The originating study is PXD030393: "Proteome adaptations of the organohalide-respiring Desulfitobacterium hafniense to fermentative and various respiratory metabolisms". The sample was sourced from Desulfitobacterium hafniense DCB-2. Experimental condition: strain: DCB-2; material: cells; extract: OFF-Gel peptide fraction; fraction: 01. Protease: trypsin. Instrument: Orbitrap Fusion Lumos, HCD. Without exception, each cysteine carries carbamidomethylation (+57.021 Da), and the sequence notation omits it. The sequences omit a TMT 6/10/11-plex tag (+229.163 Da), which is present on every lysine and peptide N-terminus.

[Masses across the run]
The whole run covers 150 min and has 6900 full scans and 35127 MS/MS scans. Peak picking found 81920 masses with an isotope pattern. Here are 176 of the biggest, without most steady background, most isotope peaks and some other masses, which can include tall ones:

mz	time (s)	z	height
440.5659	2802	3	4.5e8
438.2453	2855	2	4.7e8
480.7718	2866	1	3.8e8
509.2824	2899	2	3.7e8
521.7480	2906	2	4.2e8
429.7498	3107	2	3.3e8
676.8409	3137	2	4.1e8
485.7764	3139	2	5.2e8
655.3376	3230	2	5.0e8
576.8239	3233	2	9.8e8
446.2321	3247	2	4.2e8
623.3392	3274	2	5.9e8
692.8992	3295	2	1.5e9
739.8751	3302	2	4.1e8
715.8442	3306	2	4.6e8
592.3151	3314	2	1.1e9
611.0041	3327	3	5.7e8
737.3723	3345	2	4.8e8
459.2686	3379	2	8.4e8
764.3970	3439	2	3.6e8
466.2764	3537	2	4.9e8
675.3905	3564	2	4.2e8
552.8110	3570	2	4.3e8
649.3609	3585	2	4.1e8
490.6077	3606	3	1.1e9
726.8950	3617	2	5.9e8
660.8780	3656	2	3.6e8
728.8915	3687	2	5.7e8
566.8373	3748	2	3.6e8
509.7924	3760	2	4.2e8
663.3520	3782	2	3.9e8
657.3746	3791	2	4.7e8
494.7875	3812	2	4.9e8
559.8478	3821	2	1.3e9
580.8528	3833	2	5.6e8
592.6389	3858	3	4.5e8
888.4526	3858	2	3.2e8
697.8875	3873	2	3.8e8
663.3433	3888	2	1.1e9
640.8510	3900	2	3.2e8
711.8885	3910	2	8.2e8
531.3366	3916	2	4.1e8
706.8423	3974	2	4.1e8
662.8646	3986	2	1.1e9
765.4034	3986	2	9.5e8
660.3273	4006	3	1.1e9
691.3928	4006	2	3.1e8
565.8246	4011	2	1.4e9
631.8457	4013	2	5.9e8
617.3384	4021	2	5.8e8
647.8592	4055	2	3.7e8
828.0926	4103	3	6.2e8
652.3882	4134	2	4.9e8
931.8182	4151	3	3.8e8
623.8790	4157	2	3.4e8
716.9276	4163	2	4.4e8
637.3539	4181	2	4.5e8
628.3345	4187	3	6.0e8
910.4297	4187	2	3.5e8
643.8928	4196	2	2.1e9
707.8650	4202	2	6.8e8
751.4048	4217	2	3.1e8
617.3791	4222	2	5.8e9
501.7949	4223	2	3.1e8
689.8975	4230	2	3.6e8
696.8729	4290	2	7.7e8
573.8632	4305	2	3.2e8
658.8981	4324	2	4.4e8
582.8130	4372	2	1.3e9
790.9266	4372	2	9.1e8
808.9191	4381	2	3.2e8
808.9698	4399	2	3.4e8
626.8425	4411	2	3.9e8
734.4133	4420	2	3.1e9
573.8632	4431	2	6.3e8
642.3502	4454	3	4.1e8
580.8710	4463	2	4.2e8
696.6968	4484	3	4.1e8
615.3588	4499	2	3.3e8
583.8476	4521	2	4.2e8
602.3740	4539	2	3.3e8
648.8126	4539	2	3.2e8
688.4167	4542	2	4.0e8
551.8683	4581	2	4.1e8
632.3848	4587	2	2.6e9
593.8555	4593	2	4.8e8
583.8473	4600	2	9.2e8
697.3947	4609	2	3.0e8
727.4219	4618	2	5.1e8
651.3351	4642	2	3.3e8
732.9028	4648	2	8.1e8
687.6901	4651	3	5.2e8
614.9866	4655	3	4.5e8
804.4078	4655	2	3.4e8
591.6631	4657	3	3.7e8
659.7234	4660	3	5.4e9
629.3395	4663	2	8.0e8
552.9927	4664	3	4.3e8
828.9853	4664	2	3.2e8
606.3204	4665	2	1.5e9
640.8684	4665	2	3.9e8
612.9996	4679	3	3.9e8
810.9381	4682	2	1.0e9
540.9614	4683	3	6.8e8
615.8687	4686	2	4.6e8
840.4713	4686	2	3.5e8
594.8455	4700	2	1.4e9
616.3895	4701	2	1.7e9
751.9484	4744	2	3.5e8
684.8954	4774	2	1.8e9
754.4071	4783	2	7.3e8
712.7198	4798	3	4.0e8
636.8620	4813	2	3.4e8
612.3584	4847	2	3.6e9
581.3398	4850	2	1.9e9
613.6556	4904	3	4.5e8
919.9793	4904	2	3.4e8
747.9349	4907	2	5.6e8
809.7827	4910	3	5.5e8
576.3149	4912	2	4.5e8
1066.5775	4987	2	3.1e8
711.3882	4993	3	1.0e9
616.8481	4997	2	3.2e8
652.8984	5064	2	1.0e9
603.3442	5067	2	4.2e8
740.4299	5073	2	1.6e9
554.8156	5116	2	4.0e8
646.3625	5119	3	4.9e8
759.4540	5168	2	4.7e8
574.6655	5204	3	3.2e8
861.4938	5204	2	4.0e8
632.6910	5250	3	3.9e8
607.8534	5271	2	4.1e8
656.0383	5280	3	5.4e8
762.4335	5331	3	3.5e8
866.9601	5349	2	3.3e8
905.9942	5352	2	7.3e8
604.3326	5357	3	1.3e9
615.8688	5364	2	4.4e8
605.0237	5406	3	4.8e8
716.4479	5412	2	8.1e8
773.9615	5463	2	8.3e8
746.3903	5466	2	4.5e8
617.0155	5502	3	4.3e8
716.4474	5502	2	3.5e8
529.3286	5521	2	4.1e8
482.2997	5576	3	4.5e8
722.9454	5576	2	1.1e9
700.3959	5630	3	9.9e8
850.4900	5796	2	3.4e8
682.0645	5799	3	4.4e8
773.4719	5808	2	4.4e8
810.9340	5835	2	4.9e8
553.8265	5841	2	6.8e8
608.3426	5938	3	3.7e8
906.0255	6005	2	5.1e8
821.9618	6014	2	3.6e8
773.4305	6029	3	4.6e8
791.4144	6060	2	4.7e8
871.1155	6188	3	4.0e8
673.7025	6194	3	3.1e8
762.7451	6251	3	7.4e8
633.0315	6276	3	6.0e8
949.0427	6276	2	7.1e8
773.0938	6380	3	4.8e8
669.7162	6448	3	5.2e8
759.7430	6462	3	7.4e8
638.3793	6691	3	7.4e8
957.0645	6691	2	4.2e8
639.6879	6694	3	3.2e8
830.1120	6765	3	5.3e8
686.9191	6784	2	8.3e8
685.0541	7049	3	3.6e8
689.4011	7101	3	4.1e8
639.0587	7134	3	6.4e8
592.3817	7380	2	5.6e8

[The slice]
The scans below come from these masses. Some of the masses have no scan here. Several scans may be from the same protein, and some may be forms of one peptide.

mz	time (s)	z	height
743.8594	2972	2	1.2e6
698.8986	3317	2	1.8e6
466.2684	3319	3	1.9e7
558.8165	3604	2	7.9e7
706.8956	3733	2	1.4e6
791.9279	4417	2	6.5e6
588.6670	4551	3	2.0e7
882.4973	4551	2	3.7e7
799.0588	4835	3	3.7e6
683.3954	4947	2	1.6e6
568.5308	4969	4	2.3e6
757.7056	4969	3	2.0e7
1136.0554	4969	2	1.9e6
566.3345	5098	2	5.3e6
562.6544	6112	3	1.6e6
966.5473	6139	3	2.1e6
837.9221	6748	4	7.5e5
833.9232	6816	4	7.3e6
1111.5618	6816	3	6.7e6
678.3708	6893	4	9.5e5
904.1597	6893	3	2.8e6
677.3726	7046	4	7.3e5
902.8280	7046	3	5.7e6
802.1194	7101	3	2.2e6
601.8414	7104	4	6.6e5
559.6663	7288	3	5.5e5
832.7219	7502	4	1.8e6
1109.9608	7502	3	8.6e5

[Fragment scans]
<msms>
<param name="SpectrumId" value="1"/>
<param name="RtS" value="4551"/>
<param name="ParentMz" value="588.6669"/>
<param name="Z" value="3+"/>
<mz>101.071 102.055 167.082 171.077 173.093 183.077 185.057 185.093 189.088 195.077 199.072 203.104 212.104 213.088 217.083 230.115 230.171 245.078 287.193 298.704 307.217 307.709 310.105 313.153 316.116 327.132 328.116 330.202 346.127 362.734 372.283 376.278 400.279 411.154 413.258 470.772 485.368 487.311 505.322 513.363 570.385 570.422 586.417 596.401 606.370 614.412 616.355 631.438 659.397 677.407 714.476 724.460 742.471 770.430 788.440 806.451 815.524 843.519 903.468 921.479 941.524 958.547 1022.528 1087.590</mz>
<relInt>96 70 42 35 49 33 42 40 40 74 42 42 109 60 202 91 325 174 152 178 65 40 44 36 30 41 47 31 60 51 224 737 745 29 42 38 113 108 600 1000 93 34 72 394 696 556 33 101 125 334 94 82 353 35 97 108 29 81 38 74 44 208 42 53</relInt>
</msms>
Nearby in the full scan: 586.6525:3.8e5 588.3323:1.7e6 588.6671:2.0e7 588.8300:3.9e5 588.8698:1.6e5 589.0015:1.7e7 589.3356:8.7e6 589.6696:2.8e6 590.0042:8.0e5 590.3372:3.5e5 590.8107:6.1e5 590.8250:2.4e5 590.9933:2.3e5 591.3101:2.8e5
Fragment assignments: 101.071 is imm(Q); 102.055 is imm(E); 173.093 is internal-AT; 189.088 is internal-TD-28; 199.072 is internal-TD-18; 212.104 is internal-TQ-18; 217.083 is internal-TD; 230.115 is internal-TQ; 230.171 is intact tag; 245.078 is internal-DE; 287.193 is b1; 316.116 is internal-DEA; 328.116 is internal-TDE-18; 330.202 is y4-18^2; 346.127 is internal-TDE; 372.283 is a2; 376.278 is y1; 400.279 is b2; 485.368 is a3; 487.311 is y2-18; 505.322 is y2; 513.363 is b3; 586.417 is a4; 596.401 is b4-18; 606.370 is y3; 614.412 is b4; 659.397 is y4-18; 677.407 is y4; 714.476 is a5; 724.460 is b5-18; 742.471 is b5; 788.440 is y5-18; 806.451 is y5; 815.524 is a6; 843.519 is b6; 903.468 is y6-18; 921.479 is y6; 941.524 is b7-17; 958.547 is b7; 1022.528 is y7; 1087.590 is b8
Candidate: GILTQTDEATEK (confidence 0.99)
Protein: Aminotransferase class I and II (Dhaf_2948, B8FYP8)

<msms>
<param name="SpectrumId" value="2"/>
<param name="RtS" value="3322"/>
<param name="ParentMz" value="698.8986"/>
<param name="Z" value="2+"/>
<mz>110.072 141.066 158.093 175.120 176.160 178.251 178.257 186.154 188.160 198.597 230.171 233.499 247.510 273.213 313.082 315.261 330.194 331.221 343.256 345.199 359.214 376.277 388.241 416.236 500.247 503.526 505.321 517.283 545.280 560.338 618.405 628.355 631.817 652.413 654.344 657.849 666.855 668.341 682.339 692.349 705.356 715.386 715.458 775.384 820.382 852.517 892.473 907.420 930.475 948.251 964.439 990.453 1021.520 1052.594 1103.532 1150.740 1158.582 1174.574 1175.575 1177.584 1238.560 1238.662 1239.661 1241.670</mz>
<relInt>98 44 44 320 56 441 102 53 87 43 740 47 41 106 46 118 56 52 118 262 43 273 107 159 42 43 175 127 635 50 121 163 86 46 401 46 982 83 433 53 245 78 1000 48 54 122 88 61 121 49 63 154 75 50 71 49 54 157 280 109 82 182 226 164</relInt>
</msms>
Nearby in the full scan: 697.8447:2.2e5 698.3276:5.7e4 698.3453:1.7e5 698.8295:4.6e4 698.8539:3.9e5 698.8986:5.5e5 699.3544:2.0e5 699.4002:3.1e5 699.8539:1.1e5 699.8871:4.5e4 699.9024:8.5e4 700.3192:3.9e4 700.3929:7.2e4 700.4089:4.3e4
Fragment assignments: 110.072 is imm(H); 230.171 is intact tag; 345.199 is b1; 376.277 is y1; 388.241 is a2; 416.236 is b2; 505.321 is y2; 517.283 is a3; 545.280 is b3; 618.405 is y3; 654.344 is a4; 682.339 is b4; 715.458 is y4; 852.517 is y5; 892.473 is b6; 1021.520 is b7; 1052.594 is y7
Candidate: DAEHPIEK (confidence 0.99)
Protein: Ketol-acid reductoisomerase (NADP(+)) (ilvC, B8FU98)

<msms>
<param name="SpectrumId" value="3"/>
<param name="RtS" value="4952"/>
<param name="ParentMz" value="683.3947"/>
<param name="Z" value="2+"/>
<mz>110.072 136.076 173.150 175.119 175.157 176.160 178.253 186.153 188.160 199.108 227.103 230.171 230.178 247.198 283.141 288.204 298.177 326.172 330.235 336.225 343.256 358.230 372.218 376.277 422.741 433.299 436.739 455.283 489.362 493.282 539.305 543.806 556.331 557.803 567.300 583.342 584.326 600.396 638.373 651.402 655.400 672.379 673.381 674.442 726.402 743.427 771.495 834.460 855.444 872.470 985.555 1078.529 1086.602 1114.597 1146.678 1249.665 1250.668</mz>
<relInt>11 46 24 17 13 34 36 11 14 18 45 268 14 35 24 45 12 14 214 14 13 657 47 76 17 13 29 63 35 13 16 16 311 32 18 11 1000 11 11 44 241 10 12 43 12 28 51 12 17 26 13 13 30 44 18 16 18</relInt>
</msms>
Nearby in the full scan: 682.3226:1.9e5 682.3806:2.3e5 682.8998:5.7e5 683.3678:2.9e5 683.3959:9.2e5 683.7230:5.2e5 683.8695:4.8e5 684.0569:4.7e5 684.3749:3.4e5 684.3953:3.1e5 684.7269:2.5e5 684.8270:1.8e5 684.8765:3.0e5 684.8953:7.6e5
Fragment assignments: none
Candidate: no peptide assigned

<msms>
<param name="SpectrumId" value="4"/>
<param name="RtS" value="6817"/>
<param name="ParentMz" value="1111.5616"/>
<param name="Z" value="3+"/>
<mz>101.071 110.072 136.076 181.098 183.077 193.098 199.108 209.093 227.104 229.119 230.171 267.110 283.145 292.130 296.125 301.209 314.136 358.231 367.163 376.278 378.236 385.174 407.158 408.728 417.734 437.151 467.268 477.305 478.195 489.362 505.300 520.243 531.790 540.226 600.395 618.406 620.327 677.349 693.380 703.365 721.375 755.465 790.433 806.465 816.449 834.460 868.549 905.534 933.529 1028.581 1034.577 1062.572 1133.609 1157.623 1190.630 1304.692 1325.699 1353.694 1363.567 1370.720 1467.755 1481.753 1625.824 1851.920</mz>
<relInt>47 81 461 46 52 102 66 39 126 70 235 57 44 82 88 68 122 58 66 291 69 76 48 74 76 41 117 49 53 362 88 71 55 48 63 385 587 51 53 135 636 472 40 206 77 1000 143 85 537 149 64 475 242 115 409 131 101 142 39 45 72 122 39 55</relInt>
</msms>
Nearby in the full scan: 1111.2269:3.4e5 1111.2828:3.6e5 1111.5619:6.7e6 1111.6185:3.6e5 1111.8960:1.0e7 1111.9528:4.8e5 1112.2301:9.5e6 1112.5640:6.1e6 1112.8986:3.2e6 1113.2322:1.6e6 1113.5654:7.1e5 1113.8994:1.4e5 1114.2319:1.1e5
Fragment assignments: 101.071 is imm(Q); 110.072 is imm(H); 136.076 is imm(Y); 199.108 is internal-PE-28; 209.093 is internal-PE-18; 227.104 is internal-PE; 229.119 is internal-VE; 230.171 is intact tag; 267.110 is internal-HE; 292.130 is internal-YQ; 296.125 is internal-PES-18; 301.209 is b1; 314.136 is internal-PES; 358.231 is b2; 376.278 is y1; 378.236 is y4^2; 385.174 is internal-PESA; 437.151 is internal-FEC; 477.305 is a3; 489.362 is y2; 505.300 is b3; 540.226 is internal-ECLH; 600.395 is y3-18; 618.406 is y3; 620.327 is b4; 693.380 is a5; 703.365 is b5-18; 721.375 is b5; 755.465 is y4; 806.465 is a6; 816.449 is b6-18; 834.460 is b6; 868.549 is y5; 905.534 is a7; 933.529 is b7; 1028.581 is y6; 1034.577 is a8; 1062.572 is b8; 1133.609 is b9; 1157.623 is y7; 1190.630 is b10; 1304.692 is y8; 1325.699 is a11; 1353.694 is b11; 1467.755 is y9; 1481.753 is b12; 1625.824 is y11; 1851.920 is y13
Candidate: AGFDTLVEAGYQPESAYFECLHELK (confidence 0.99)
Protein: Ketol-acid reductoisomerase (NADP(+)) (ilvC, B8FU98)

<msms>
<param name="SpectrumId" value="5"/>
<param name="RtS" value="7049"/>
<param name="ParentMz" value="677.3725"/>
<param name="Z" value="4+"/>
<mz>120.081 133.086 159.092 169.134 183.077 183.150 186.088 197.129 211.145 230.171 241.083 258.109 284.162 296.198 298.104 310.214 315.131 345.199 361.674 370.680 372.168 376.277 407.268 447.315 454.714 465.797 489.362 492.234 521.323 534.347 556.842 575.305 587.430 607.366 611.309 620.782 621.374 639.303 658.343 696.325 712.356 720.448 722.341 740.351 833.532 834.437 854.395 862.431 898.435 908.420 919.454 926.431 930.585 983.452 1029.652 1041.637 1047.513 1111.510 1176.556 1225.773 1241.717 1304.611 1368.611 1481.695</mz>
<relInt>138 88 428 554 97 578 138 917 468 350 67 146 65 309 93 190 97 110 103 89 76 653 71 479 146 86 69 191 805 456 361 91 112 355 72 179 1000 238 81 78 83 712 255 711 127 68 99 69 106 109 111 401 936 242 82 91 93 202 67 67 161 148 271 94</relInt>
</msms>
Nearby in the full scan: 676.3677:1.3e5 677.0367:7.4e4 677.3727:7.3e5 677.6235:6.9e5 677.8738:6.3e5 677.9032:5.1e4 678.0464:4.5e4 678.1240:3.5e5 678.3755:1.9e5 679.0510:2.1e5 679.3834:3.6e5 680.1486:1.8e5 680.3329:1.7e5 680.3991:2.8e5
Fragment assignments: 120.081 is imm(F); 159.092 is imm(W); 169.134 is internal-PV-28; 183.150 is internal-IP-28; 186.088 is internal-GQ; 197.129 is internal-PV; 211.145 is internal-IP; 230.171 is intact tag; 258.109 is internal-QE; 296.198 is internal-PVV; 310.214 is internal-IPV; 315.131 is internal-GQE; 345.199 is b1; 372.168 is internal-WGQ; 376.277 is y1; 447.315 is y2; 465.797 is y7^2; 492.234 is b2; 534.347 is y3; 575.305 is b3-64; 611.309 is a3; 621.374 is y4; 639.303 is b3; 712.356 is a4; 720.448 is y5; 722.341 is b4-18; 740.351 is b4; 833.532 is y6; 862.431 is b5-64; 898.435 is a5; 908.420 is b5-18; 919.454 is b6-64; 926.431 is b5; 930.585 is y7; 983.452 is b6; 1029.652 is y8; 1047.513 is b7-64; 1111.510 is b7; 1176.556 is b8-64; 1225.773 is y10; 1304.611 is b10-64; 1368.611 is b10; 1481.695 is b11
Candidate: DM[+15.9949]FTWGQEAGIPVVPIVSSAK (confidence 0.99)
Protein: Probable nitronate monooxygenase (Dhaf_3815, B8FRS1)

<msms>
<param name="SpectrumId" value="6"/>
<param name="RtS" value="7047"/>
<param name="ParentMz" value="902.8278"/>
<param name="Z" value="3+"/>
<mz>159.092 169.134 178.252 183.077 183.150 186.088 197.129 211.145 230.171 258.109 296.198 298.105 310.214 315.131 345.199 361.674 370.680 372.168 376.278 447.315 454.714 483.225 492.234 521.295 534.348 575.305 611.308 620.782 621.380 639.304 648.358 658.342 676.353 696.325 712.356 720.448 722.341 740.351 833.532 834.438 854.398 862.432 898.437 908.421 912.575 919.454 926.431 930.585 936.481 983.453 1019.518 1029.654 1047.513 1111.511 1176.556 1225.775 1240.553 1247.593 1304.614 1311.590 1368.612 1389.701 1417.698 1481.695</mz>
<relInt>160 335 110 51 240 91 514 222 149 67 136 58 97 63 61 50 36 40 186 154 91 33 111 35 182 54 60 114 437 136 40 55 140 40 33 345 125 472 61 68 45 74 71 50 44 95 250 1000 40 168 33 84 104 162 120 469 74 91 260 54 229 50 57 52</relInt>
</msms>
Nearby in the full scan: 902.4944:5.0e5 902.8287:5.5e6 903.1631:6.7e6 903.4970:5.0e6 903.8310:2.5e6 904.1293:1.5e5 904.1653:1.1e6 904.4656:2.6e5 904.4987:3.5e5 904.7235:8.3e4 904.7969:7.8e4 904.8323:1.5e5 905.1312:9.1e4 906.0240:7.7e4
The same neutral mass as scan 5, in a different charge state and at about the same time. Shared peaks include scan 5's y2, y3, y4, y5, y6, y7, y8 and y10.
Fragment assignments: 159.092 is imm(W); 169.134 is internal-PV-28; 183.150 is internal-IP-28; 186.088 is internal-GQ; 197.129 is internal-PV; 211.145 is internal-IP; 230.171 is intact tag; 258.109 is internal-QE; 296.198 is internal-PVV; 310.214 is internal-IPV; 315.131 is internal-GQE; 345.199 is b1; 372.168 is internal-WGQ; 376.278 is y1; 447.315 is y2; 492.234 is b2; 534.348 is y3; 575.305 is b3-64; 611.308 is a3; 621.380 is y4; 639.304 is b3; 676.353 is b4-64; 712.356 is a4; 720.448 is y5; 722.341 is b4-18; 740.351 is b4; 833.532 is y6; 862.432 is b5-64; 898.437 is a5; 908.421 is b5-18; 912.575 is y7-18; 919.454 is b6-64; 926.431 is b5; 930.585 is y7; 983.453 is b6; 1029.654 is y8; 1047.513 is b7-64; 1111.511 is b7; 1176.556 is b8-64; 1225.775 is y10; 1240.553 is b8; 1247.593 is b9-64; 1304.614 is b10-64; 1311.590 is b9; 1368.612 is b10; 1417.698 is b11-64; 1481.695 is b11
Candidate: DM[+15.9949]FTWGQEAGIPVVPIVSSAK (confidence 0.99)
Protein: Probable nitronate monooxygenase (Dhaf_3815, B8FRS1)

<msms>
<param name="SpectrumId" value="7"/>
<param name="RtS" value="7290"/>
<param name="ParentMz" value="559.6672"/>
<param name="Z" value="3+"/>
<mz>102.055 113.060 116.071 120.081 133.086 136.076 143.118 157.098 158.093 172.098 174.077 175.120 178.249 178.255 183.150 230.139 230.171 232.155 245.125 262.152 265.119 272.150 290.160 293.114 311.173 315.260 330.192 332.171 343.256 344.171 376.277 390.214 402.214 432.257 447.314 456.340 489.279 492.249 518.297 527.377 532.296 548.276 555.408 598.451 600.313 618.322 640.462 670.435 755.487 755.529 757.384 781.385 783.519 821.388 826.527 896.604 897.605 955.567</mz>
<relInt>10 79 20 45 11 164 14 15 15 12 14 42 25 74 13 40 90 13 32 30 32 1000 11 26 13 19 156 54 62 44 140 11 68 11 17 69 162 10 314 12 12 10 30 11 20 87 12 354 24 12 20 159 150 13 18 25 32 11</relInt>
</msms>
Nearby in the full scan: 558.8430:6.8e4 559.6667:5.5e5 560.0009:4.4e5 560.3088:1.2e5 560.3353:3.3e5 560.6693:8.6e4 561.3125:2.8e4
Fragment assignments: 102.055 is imm(E); 136.076 is imm(Y); 158.093 is y1-17; 175.120 is y1; 230.171 is intact tag; 245.125 is y2-17; 262.152 is y2; 315.260 is a1; 343.256 is b1; 432.257 is y4; 456.340 is b2; 489.279 is y5; 555.408 is b3; 600.313 is y6-18; 618.322 is y6; 670.435 is b4; 755.529 is a5; 781.385 is y7; 783.519 is b5; 896.604 is b6
Candidate: LIVDLIYEGGISR (confidence 0.99)
Protein: Ketol-acid reductoisomerase (NADP(+)) (ilvC, B8FU98)

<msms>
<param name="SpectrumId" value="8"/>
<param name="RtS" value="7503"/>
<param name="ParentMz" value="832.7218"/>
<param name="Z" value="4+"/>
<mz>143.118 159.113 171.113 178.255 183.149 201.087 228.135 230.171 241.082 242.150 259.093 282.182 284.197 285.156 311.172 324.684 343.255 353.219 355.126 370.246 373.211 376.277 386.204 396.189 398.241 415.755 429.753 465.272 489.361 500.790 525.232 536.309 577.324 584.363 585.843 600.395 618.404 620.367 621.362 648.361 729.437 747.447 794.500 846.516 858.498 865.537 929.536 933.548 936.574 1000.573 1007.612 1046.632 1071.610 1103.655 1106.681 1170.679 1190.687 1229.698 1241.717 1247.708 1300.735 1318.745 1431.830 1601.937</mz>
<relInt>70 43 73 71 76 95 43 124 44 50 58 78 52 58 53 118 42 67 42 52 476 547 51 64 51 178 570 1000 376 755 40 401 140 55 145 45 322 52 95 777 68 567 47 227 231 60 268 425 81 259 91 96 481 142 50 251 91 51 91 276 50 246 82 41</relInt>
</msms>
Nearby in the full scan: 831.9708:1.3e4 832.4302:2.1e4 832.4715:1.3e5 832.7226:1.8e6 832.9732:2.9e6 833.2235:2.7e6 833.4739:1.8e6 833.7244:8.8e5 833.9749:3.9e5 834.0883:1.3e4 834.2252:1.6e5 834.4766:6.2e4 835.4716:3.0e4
Fragment assignments: 143.118 is internal-AV-28; 171.113 is internal-AV; 201.087 is internal-AE; 228.135 is internal-GGI; 230.171 is intact tag; 241.082 is internal-EE-18; 242.150 is internal-AAV; 259.093 is internal-EE; 282.182 is internal-APL; 284.197 is internal-IGL; 285.156 is internal-GGIG; 343.255 is b1; 353.219 is internal-APLA; 376.277 is y1; 489.361 is y2; 577.324 is b3; 584.363 is b4-64; 600.395 is y3-18; 618.404 is y3; 620.367 is a4; 648.361 is b4; 729.437 is y4-18; 747.447 is y4; 794.500 is b6-64; 846.516 is y5; 858.498 is b6; 865.537 is b7-64; 929.536 is b7; 933.548 is y6; 936.574 is b8-64; 1000.573 is b8; 1007.612 is b9-64; 1046.632 is y7; 1071.610 is b9; 1103.655 is y8; 1106.681 is b10-64; 1170.679 is b10; 1190.687 is y9; 1229.698 is y10-18; 1241.717 is b11; 1247.708 is y10; 1300.735 is y11-18; 1318.745 is y11; 1431.830 is y12; 1601.937 is y14
Candidate: ISM[+15.9949]APLAAAVAEEGGIGLIAGSGLSVEELK (confidence 0.99)
Protein: Probable nitronate monooxygenase (Dhaf_3815, B8FRS1)

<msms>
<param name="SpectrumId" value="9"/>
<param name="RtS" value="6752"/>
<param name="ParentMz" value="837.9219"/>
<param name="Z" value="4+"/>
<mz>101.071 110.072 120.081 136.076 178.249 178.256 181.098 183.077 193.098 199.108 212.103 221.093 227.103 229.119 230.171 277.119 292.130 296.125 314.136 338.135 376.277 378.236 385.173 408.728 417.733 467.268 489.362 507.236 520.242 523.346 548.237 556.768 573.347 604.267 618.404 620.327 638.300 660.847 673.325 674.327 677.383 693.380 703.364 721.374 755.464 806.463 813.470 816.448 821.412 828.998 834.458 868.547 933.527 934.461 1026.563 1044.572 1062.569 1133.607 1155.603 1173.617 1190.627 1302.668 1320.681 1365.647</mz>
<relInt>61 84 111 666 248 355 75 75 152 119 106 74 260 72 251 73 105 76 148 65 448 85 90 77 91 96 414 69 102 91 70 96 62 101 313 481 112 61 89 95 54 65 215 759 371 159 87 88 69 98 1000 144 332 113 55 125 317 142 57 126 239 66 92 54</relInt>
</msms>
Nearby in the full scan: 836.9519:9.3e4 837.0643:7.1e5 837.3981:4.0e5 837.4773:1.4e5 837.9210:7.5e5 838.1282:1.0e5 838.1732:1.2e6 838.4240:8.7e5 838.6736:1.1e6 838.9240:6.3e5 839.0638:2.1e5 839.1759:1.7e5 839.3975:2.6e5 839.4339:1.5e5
Fragment assignments: none
Candidate: no reliable match

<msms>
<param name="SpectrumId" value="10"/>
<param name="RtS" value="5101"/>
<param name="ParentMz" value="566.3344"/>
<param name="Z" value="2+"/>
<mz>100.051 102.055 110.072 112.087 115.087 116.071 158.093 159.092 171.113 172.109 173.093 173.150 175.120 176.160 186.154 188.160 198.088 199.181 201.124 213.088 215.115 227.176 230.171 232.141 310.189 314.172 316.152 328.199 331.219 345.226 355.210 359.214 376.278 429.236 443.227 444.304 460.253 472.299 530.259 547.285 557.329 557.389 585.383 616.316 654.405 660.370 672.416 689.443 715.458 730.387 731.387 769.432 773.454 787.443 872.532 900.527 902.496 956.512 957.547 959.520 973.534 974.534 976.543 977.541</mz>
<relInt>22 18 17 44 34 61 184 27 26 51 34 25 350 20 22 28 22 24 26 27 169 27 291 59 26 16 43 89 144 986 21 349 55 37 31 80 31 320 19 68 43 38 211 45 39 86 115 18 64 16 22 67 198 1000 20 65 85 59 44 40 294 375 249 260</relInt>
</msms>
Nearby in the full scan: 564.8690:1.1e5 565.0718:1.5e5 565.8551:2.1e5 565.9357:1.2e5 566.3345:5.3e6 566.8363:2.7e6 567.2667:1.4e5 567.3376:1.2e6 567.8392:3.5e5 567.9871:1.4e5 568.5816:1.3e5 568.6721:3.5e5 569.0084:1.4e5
Fragment assignments: 102.055 is imm(E); 112.087 is imm(R-17); 158.093 is y1-17; 171.113 is internal-LG; 175.120 is y1; 199.181 is internal-LL-28; 201.124 is internal-LS; 215.115 is y2-17; 227.176 is internal-LL; 230.171 is intact tag; 232.141 is y2; 316.152 is internal-LSD; 328.199 is y3-17; 331.219 is a1; 345.226 is y3; 359.214 is b1; 429.236 is internal-LLSD; 443.227 is y4-17; 444.304 is a2; 460.253 is y4; 472.299 is b2; 530.259 is y5-17; 547.285 is y5; 557.329 is prec-18^2; 557.389 is a3; 585.383 is b3; 654.405 is b4-18; 660.370 is y6; 672.416 is b4; 769.432 is b5-18; 773.454 is y7; 787.443 is b5; 872.532 is a6; 900.527 is b6; 957.547 is b7
Candidate: ELLSDLGR (confidence 0.99)
Protein: Aminotransferase class I and II (Dhaf_2948, B8FYP8)

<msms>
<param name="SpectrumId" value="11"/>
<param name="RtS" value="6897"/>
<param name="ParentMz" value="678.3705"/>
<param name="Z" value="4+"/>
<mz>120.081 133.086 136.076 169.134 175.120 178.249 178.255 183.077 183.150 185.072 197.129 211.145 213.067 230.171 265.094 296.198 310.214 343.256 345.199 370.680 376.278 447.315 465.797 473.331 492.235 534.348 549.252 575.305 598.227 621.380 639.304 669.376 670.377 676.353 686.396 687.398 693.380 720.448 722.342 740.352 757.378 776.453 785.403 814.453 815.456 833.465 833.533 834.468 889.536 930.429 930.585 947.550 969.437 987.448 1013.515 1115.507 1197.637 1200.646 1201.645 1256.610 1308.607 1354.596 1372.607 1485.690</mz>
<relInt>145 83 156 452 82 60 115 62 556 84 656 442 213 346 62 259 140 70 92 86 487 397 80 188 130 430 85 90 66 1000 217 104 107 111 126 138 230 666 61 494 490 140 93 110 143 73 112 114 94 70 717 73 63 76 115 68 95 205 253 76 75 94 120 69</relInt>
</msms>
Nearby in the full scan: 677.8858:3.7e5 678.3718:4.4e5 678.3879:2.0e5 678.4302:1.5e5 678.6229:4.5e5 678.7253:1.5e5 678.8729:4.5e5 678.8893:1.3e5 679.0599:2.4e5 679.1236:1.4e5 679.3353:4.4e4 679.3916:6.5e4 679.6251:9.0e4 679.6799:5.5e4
Compared with scan 6, the neutral mass is about 3.99 Da heavier. The peaks in common include scan 6's b4, y1, y2, y3, y4, y5, y6 and y7. Moved by the same mass: scan 6's b5 to 930.429, b6 to 987.448, b7 to 1115.507, b10 to 1372.607, b11 to 1485.690.
Fragment assignments: 120.081 is imm(F); 169.134 is internal-PV-28; 183.150 is internal-IP-28; 197.129 is internal-PV; 211.145 is internal-IP; 230.171 is intact tag; 296.198 is internal-PVV; 310.214 is internal-IPV; 345.199 is b1; 376.278 is y1; 447.315 is y2; 465.797 is y7^2; 492.235 is b2; 534.348 is y3; 575.305 is b3-64; 621.380 is y4; 639.304 is b3; 676.353 is b4-64; 720.448 is y5; 722.342 is b4-18; 740.352 is b4; 833.533 is y6; 930.429 is b5; 930.585 is y7; 969.437 is b6-18; 987.448 is b6; 1115.507 is b7; 1308.607 is b10-64; 1354.596 is b10-18; 1372.607 is b10; 1485.690 is b11
Candidate: DM[+15.9949]FTW[+3.9949]GQEAGIPVVPIVSSAK (confidence 0.90)
Protein: Probable nitronate monooxygenase (Dhaf_3815, B8FRS1)

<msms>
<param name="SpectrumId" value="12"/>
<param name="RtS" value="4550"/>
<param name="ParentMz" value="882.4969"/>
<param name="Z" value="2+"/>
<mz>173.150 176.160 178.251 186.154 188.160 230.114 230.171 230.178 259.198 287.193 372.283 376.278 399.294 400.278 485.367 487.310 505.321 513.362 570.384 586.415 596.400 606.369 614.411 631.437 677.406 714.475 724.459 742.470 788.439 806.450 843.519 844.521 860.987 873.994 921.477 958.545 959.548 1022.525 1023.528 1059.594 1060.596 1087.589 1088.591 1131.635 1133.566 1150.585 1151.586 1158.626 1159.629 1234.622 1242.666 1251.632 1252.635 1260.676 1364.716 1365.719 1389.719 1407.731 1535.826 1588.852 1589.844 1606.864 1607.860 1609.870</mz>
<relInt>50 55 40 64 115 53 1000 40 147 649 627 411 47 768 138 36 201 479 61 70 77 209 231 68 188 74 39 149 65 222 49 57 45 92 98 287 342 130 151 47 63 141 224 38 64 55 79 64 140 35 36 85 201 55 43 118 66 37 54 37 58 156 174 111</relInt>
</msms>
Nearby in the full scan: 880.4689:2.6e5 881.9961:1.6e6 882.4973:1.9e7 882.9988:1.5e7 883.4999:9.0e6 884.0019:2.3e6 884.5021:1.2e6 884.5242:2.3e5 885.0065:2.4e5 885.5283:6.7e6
The same neutral mass as scan 1, in a different charge state and at about the same time. The peaks in common include that scan's b8, y1, y2, y3, y4, y5, y6 and y7.
Fragment assignments: 230.114 is internal-TQ; 230.171 is intact tag; 259.198 is a1; 287.193 is b1; 372.283 is a2; 376.278 is y1; 400.278 is b2; 485.367 is a3; 487.310 is y2-18; 505.321 is y2; 513.362 is b3; 586.415 is a4; 596.400 is b4-18; 606.369 is y3; 614.411 is b4; 677.406 is y4; 714.475 is a5; 724.459 is b5-18; 742.470 is b5; 788.439 is y5-18; 806.450 is y5; 843.519 is b6; 921.477 is y6; 958.545 is b7; 959.548 is b7+i; 1022.525 is y7; 1023.528 is y7+i; 1059.594 is a8; 1060.596 is a8+i; 1087.589 is b8; 1133.566 is y8-17; 1150.585 is y8; 1158.626 is b9; 1251.632 is y9; 1364.716 is y10
Candidate: GILTQTDEATEK (confidence 0.99)
Protein: Aminotransferase class I and II (Dhaf_2948, B8FYP8)

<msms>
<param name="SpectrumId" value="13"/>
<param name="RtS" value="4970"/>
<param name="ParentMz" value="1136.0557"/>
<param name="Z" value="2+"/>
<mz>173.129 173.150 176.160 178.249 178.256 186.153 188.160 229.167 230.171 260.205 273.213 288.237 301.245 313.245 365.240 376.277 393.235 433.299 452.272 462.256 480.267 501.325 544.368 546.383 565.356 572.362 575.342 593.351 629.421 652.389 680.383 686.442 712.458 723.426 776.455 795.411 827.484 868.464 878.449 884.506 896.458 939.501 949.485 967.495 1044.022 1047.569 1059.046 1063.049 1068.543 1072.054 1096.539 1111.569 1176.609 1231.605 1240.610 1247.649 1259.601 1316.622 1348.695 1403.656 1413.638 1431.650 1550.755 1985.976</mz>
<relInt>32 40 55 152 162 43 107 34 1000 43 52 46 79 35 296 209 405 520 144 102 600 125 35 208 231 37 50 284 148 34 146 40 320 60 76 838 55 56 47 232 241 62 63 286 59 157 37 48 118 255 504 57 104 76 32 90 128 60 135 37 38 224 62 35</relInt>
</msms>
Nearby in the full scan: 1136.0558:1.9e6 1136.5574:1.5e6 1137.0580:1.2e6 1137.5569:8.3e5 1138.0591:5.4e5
Fragment assignments: 230.171 is intact tag; 365.240 is a1; 376.277 is y1; 393.235 is b1; 433.299 is y2; 452.272 is a2; 462.256 is b2-18; 480.267 is b2; 546.383 is y3; 565.356 is a3; 575.342 is b3-18; 593.351 is b3; 629.421 is y4-64; 652.389 is a4; 680.383 is b4; 776.455 is y5-64; 795.411 is b5; 868.464 is a6; 878.449 is b6-18; 896.458 is b6; 939.501 is a7; 949.485 is b7-18; 967.495 is b7; 1068.543 is a8; 1096.539 is b8; 1111.569 is y8-64; 1231.605 is a9; 1240.610 is y9-64; 1259.601 is b9; 1316.622 is b10; 1403.656 is a11; 1413.638 is b11-18; 1431.650 is b11
Candidate: YSISDTAEYGDM[+15.9949]M[+15.9949]IGK (confidence 0.99)
Protein: Ketol-acid reductoisomerase (NADP(+)) (ilvC, B8FU98)

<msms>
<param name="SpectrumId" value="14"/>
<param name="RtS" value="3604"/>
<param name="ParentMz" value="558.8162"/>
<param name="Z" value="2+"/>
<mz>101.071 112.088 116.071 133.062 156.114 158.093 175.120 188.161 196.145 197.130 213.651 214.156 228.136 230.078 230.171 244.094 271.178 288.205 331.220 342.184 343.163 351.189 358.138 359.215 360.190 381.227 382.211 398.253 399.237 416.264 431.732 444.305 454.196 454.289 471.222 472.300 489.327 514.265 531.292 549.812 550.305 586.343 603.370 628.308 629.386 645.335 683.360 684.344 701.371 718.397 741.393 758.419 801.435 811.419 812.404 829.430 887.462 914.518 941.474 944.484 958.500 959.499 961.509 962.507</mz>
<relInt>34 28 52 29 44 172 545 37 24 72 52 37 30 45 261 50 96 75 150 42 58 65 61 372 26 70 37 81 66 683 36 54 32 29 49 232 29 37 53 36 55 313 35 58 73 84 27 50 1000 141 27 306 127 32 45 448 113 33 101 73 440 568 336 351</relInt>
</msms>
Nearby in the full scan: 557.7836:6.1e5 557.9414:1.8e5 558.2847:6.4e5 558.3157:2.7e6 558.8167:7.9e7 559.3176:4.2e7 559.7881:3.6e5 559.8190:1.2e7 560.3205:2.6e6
Fragment assignments: 101.071 is imm(Q); 112.088 is imm(R-17); 158.093 is y1-17; 175.120 is y1; 228.136 is internal-LN; 230.078 is internal-ND; 230.171 is intact tag; 244.094 is internal-DQ; 271.178 is y2-17; 288.205 is y2; 331.220 is a1; 343.163 is internal-LND; 358.138 is internal-NDQ; 359.215 is b1; 398.253 is y3-18; 399.237 is y3-17; 416.264 is y3; 444.305 is a2; 454.289 is b2-18; 471.222 is internal-LNDQ; 472.300 is b2; 514.265 is y4-17; 531.292 is y4; 549.812 is prec-18^2; 550.305 is prec-17^2; 586.343 is b3; 628.308 is y5-17; 645.335 is y5; 683.360 is b4-18; 684.344 is b4-17; 701.371 is b4; 741.393 is y6-17; 758.419 is y6; 801.435 is a5; 811.419 is b5-18; 812.404 is b5-17; 829.430 is b5
Candidate: ELNDQIR (confidence 0.99)
Protein: Aminotransferase class I and II (Dhaf_2948, B8FYP8)

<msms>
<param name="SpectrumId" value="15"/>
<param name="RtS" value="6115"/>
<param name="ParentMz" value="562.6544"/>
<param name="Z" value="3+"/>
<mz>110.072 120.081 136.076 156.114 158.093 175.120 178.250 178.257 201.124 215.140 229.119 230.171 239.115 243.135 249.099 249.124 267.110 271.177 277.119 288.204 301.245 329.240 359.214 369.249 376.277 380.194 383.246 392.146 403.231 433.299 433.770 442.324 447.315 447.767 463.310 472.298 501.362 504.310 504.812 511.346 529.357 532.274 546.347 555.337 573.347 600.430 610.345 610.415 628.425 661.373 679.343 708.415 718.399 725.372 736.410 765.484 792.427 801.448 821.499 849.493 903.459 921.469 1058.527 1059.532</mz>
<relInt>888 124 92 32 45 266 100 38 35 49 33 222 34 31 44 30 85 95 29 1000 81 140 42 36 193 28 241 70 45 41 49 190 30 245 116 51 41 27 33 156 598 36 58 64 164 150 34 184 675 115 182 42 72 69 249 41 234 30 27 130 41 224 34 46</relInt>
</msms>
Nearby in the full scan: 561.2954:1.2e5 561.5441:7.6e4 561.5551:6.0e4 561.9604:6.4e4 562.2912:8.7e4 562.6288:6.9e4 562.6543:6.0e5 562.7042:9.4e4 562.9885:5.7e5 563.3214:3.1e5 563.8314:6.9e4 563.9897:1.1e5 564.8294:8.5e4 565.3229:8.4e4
Fragment assignments: 110.072 is imm(H); 120.081 is imm(F); 158.093 is y1-17; 175.120 is y1; 201.124 is internal-LS; 215.140 is internal-EI-28; 229.119 is internal-DI; 230.171 is intact tag; 239.115 is internal-HE-28; 243.135 is internal-EI; 249.099 is internal-HE-18; 249.124 is internal-FE-28; 267.110 is internal-HE; 271.177 is y2-17; 277.119 is internal-FE; 288.204 is y2; 301.245 is a1; 329.240 is b1; 380.194 is internal-HEI; 383.246 is b5^2; 392.146 is internal-FED; 403.231 is y3; 442.324 is b2; 447.767 is b6^2; 501.362 is a3; 504.310 is b7^2; 504.812 is b7^2+i; 511.346 is b3-18; 529.357 is b3; 532.274 is y4; 600.430 is a4; 610.415 is b4-18; 628.425 is b4; 679.343 is y5; 765.484 is b5; 792.427 is y6; 903.459 is y7-18; 921.469 is y7; 1058.527 is y8
Candidate: VLSVHEIFEDIR (confidence 0.99)
Protein: Probable nitronate monooxygenase (Dhaf_3815, B8FRS1)

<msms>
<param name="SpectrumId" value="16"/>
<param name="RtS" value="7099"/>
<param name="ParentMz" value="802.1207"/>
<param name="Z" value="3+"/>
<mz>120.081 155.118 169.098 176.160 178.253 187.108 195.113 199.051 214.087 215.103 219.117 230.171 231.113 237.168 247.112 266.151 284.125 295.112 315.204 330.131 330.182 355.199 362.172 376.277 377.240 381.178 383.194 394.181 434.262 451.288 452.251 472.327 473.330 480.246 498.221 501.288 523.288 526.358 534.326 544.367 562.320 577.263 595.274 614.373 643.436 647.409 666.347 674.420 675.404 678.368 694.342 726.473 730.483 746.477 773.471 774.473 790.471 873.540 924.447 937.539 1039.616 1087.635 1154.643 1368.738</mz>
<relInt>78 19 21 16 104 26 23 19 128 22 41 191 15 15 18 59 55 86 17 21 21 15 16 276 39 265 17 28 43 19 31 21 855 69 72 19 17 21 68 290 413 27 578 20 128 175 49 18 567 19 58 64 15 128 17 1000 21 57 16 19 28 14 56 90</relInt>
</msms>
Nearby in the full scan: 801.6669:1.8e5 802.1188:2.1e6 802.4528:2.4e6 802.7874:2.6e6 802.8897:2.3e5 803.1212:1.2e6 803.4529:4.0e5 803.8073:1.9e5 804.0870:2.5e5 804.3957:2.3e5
Fragment assignments: 120.081 is imm(F); 169.098 is internal-PA; 187.108 is internal-DV-28; 195.113 is internal-PP; 215.103 is internal-DV; 219.117 is internal-M[+15.9949]V-28; 230.171 is intact tag; 237.168 is y2^2; 247.112 is internal-M[+15.9949]V; 266.151 is internal-PPA; 284.125 is internal-PAD; 295.112 is internal-FM[+15.9949]; 330.131 is internal-DVD; 362.172 is internal-DVF; 376.277 is y1; 377.240 is b1; 381.178 is internal-PPAD; 383.194 is internal-PADV; 394.181 is internal-VFM[+15.9949]; 434.262 is b2; 473.330 is y2; 480.246 is internal-PPADV; 498.221 is internal-PADVD; 526.358 is y3-18; 534.326 is a3; 544.367 is y3; 562.320 is b3; 595.274 is internal-PPADVD; 643.436 is y4; 647.409 is a4; 675.404 is b4; 726.473 is y5-64; 746.477 is a5; 774.473 is b5; 790.471 is y5; 873.540 is y6-64; 937.539 is y6; 1039.616 is b8; 1087.635 is y8-64; 1154.643 is b9; 1368.738 is b11
Candidate: FGQIVPPADVDVFM[+15.9949]VAPK (confidence 0.99)
Protein: Ketol-acid reductoisomerase (NADP(+)) (ilvC, B8FU98)

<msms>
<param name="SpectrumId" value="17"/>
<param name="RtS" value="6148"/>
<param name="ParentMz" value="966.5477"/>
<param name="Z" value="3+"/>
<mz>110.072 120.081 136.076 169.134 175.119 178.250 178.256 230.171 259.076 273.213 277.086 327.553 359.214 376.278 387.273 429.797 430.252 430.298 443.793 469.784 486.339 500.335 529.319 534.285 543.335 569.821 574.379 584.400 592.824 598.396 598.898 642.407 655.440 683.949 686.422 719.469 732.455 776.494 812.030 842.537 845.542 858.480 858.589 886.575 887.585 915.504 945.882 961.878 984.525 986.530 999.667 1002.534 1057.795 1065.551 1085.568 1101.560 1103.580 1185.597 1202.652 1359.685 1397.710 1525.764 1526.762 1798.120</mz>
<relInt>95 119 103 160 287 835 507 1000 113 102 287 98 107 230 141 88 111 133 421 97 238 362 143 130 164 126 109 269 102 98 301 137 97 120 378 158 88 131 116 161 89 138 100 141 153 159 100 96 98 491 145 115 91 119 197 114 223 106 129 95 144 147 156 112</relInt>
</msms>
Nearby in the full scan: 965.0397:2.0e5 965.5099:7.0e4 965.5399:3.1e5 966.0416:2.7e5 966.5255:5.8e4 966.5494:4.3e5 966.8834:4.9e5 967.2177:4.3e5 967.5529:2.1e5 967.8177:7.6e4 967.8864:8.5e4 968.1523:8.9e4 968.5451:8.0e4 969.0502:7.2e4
Fragment assignments: 175.119 is y1; 230.171 is intact tag; 359.214 is b1; 387.273 is y3; 430.252 is b2; 443.793 is b4^2; 500.335 is b5^2; 529.319 is b3; 598.396 is b7^2; 686.422 is y6; 858.589 is a4; 886.575 is b4; 887.585 is b4+i; 986.530 is y9; 999.667 is b5; 1101.560 is y10; 1397.710 is y14-64; 1525.764 is y16-64; 1526.762 is y16-64+i
Candidate: EAVKIPVIGAGGVM[+15.9949]DGQDVAEVLR (confidence 0.90)
Protein: Probable nitronate monooxygenase (Dhaf_3815, B8FRS1)

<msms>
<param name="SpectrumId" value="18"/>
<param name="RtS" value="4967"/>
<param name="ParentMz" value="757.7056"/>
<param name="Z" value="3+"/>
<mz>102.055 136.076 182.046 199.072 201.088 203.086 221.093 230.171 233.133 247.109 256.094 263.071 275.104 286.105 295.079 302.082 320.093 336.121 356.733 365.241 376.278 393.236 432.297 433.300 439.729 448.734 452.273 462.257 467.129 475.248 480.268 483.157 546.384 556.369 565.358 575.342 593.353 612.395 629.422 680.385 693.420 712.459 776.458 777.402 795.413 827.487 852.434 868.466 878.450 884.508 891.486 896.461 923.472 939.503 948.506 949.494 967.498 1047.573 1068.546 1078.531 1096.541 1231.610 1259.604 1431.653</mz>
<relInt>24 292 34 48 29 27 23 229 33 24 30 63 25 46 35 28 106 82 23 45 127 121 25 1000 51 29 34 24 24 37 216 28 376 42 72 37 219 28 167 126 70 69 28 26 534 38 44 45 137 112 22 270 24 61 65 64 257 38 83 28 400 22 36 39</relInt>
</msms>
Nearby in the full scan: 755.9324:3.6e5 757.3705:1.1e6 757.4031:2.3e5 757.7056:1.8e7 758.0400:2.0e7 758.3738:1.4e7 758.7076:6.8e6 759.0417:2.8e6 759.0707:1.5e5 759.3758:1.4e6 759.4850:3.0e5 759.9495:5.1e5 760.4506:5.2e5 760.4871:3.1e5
The same neutral mass as scan 13, at another charge and at about the same time. Recurring here: that scan's b6, b7, b8, b9, b11, y1, y2 and y3.
Fragment assignments: 102.055 is imm(E); 136.076 is imm(Y); 201.088 is internal-AE; 221.093 is internal-YG; 230.171 is intact tag; 263.071 is internal-DM[+15.9949]; 295.079 is internal-M[+15.9949]M[+15.9949]; 320.093 is internal-GDM[+15.9949]; 336.121 is internal-YGD; 365.241 is a1; 376.278 is y1; 393.236 is b1; 433.300 is y2; 452.273 is a2; 462.257 is b2-18; 467.129 is internal-GDM[+15.9949]M[+15.9949]; 480.268 is b2; 483.157 is internal-YGDM[+15.9949]; 546.384 is y3; 565.358 is a3; 575.342 is b3-18; 593.353 is b3; 629.422 is y4-64; 680.385 is b4; 693.420 is y4; 776.458 is y5-64; 777.402 is b5-18; 795.413 is b5; 868.466 is a6; 878.450 is b6-18; 891.486 is y6-64; 896.461 is b6; 939.503 is a7; 948.506 is y7-64; 949.494 is b7-18; 967.498 is b7; 1068.546 is a8; 1078.531 is b8-18; 1096.541 is b8; 1231.610 is a9; 1259.604 is b9; 1431.653 is b11
Candidate: YSISDTAEYGDM[+15.9949]M[+15.9949]IGK (confidence 0.99)
Protein: Ketol-acid reductoisomerase (NADP(+)) (ilvC, B8FU98)

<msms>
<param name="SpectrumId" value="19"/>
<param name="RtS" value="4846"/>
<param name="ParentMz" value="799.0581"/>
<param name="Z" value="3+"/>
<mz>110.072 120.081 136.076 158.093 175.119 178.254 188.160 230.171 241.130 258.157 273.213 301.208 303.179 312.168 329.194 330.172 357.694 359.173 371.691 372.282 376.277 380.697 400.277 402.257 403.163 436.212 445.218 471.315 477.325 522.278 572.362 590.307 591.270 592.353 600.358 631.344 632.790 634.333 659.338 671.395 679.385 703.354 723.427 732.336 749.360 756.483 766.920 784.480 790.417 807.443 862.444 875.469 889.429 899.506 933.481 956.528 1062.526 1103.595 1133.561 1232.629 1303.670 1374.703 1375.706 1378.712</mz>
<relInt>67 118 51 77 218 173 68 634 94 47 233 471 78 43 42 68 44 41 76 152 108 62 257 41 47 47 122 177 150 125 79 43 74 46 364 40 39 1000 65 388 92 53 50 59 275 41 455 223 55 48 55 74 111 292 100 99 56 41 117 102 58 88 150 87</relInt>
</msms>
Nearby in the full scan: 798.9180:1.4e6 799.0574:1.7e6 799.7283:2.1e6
Fragment assignments: 110.072 is imm(H); 120.081 is imm(F); 136.076 is imm(Y); 230.171 is intact tag; 330.172 is b3^2; 371.691 is b4-18^2; 376.277 is y1; 380.697 is b4^2; 436.212 is b5-18^2; 445.218 is b5^2; 477.325 is y2; 522.278 is b2; 591.270 is b7^2; 592.353 is y3; 631.344 is a3; 659.338 is b3; 679.385 is y4; 790.417 is y5-17; 807.443 is y5; 889.429 is b5
Candidate: YEHTEYEM[+15.9949]FLQSDTK (confidence 0.99)
Protein: GCN5-related N-acetyltransferase (Dhaf_0240, B8G0N9)

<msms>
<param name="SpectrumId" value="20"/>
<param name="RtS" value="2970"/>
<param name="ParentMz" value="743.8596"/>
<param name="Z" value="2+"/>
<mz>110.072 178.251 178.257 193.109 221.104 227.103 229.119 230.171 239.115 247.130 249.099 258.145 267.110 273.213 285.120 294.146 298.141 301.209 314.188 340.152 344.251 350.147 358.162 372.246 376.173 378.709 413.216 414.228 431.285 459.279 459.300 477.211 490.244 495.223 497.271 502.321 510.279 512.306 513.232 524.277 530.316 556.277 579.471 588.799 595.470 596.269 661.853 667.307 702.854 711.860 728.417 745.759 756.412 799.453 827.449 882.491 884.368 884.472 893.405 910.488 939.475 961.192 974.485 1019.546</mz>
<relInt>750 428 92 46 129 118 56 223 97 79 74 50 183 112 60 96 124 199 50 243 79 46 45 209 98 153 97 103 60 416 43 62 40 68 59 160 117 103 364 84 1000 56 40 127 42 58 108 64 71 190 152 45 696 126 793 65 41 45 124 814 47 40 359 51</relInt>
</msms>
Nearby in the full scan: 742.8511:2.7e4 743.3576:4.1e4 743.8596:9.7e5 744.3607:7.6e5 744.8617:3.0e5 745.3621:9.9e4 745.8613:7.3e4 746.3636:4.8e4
Fragment assignments: none
Candidate: no peptide assigned

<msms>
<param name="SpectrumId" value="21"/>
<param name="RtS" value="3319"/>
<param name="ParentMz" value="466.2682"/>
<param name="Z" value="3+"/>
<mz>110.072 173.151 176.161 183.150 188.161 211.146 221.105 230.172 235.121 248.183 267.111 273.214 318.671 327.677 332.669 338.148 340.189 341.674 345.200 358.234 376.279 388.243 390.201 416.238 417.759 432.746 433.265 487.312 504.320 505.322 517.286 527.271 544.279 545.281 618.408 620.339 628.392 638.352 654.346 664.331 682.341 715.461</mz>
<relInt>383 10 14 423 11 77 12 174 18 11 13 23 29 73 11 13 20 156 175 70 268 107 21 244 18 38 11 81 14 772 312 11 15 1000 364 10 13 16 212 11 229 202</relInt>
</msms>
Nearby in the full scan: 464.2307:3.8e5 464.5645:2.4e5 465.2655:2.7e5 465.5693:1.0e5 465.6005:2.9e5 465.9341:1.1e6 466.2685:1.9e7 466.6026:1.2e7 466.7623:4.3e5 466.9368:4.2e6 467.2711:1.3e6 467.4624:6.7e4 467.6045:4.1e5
The same neutral mass as scan 2, in a different charge state and at about the same time. Recurring here: scan 2's b1, b2, b3, b4, y1, y2, y3 and y4.
Fragment assignments: 110.072 is imm(H); 183.150 is internal-PI-28; 211.146 is internal-PI; 230.172 is intact tag; 235.121 is internal-HP; 267.111 is internal-EH; 332.669 is b4-18^2; 338.148 is internal-AEH; 340.189 is internal-PIE; 341.674 is b4^2; 345.200 is b1; 358.234 is y4^2; 376.279 is y1; 388.243 is a2; 390.201 is b5^2; 416.238 is b2; 417.759 is y5-18^2; 487.312 is y2-18; 505.322 is y2; 517.286 is a3; 527.271 is b3-18; 545.281 is b3; 618.408 is y3; 654.346 is a4; 664.331 is b4-18; 682.341 is b4; 715.461 is y4
Candidate: DAEHPIEK (confidence 0.99)
Protein: Ketol-acid reductoisomerase (NADP(+)) (ilvC, B8FU98)

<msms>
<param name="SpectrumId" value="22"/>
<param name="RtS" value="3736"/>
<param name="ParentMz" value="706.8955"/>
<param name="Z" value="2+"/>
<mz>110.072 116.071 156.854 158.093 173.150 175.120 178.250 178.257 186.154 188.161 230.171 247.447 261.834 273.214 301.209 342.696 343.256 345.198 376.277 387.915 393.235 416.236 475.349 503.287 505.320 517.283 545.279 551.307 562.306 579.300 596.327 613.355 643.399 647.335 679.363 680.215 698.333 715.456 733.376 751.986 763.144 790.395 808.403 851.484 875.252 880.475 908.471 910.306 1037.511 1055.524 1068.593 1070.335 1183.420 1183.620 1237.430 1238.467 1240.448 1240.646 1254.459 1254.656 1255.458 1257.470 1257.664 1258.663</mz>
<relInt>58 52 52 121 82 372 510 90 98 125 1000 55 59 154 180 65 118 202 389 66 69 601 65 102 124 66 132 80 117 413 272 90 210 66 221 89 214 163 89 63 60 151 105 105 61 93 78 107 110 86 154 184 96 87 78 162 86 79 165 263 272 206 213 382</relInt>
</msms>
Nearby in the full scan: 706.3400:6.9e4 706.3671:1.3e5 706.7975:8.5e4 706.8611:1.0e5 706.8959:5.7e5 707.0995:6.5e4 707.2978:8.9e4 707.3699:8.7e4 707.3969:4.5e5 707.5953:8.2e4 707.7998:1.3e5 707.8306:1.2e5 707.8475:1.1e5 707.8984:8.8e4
Compared with scan 21, the neutral mass is about 15.99 Da heavier. Shared peaks include that scan's b1, b2, b3, y1, y2 and y4. Moved by the same mass: scan 21's b4 to 698.333.
Fragment assignments: 110.072 is imm(H); 230.171 is intact tag; 345.198 is b1; 376.277 is y1; 416.236 is b2; 505.320 is y2; 517.283 is a3; 545.279 is b3; 698.333 is b4; 715.456 is y4; 851.484 is y5-17; 880.475 is a6; 908.471 is b6; 1037.511 is b7; 1068.593 is y7
Candidate: DAEH[+15.9949]PIEK (confidence 0.90)
Protein: Ketol-acid reductoisomerase (NADP(+)) (ilvC, B8FU98)

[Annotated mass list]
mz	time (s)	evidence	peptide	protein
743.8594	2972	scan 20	not assigned	-
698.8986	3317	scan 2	DAEHPIEK	ilvC
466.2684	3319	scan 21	DAEHPIEK	ilvC
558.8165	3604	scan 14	ELNDQIR	Aminotransferase class I and II (B8FYP8)
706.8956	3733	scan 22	DAEH[+15.9949]PIEK	ilvC
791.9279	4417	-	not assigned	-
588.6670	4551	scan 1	GILTQTDEATEK	Aminotransferase class I and II (B8FYP8)
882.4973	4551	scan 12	GILTQTDEATEK	Aminotransferase class I and II (B8FYP8)
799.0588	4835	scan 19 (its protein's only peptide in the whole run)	YEHTEYEM[+15.9949]FLQSDTK	GCN5-related N-acetyltransferase (B8G0N9) (rests on one peptide)
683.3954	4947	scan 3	not assigned	-
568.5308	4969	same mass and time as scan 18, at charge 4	YSISDTAEYGDM[+15.9949]M[+15.9949]IGK	ilvC
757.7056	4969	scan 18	YSISDTAEYGDM[+15.9949]M[+15.9949]IGK	ilvC
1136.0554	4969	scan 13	YSISDTAEYGDM[+15.9949]M[+15.9949]IGK	ilvC
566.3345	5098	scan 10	ELLSDLGR	Aminotransferase class I and II (B8FYP8)
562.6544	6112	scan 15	VLSVHEIFEDIR	Probable nitronate monooxygenase (B8FRS1)
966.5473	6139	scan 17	EAVKIPVIGAGGVM[+15.9949]DGQDVAEVLR	Probable nitronate monooxygenase (B8FRS1)
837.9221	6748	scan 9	not assigned	-
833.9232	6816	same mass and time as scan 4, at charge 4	AGFDTLVEAGYQPESAYFECLHELK	ilvC
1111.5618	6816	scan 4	AGFDTLVEAGYQPESAYFECLHELK	ilvC
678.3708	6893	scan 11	DM[+15.9949]FTW[+3.9949]GQEAGIPVVPIVSSAK	Probable nitronate monooxygenase (B8FRS1)
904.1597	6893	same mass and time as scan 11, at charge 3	DM[+15.9949]FTW[+3.9949]GQEAGIPVVPIVSSAK	Probable nitronate monooxygenase (B8FRS1)
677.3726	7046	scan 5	DM[+15.9949]FTWGQEAGIPVVPIVSSAK	Probable nitronate monooxygenase (B8FRS1)
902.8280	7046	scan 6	DM[+15.9949]FTWGQEAGIPVVPIVSSAK	Probable nitronate monooxygenase (B8FRS1)
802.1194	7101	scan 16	FGQIVPPADVDVFM[+15.9949]VAPK	ilvC
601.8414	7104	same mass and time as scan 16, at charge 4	FGQIVPPADVDVFM[+15.9949]VAPK	ilvC
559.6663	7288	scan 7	LIVDLIYEGGISR	ilvC
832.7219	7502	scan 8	ISM[+15.9949]APLAAAVAEEGGIGLIAGSGLSVEELK	Probable nitronate monooxygenase (B8FRS1)
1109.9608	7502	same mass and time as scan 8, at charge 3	ISM[+15.9949]APLAAAVAEEGGIGLIAGSGLSVEELK	Probable nitronate monooxygenase (B8FRS1)

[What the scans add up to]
- Scans 1, 10, 12 and 14: 3 peptides of Aminotransferase class I and II (Dhaf_2948, B8FYP8). These scans cover residues 7-13, 21-28 and 35-46 of its 429 residues.
- Scans 2, 4, 7, 13, 16, 18, 21 and 22: 5 peptides of Ketol-acid reductoisomerase (NADP(+)) (ilvC, B8FU98). These scans cover residues 114-131, 209-246, 249-264 and 309-316 of its 333 residues.
- Scans 5, 6, 8, 11, 15 and 17: 4 peptides of Probable nitronate monooxygenase (Dhaf_3815, B8FRS1). These scans cover residues 26-55, 104-124, 163-186 and 297-308 of its 314 residues.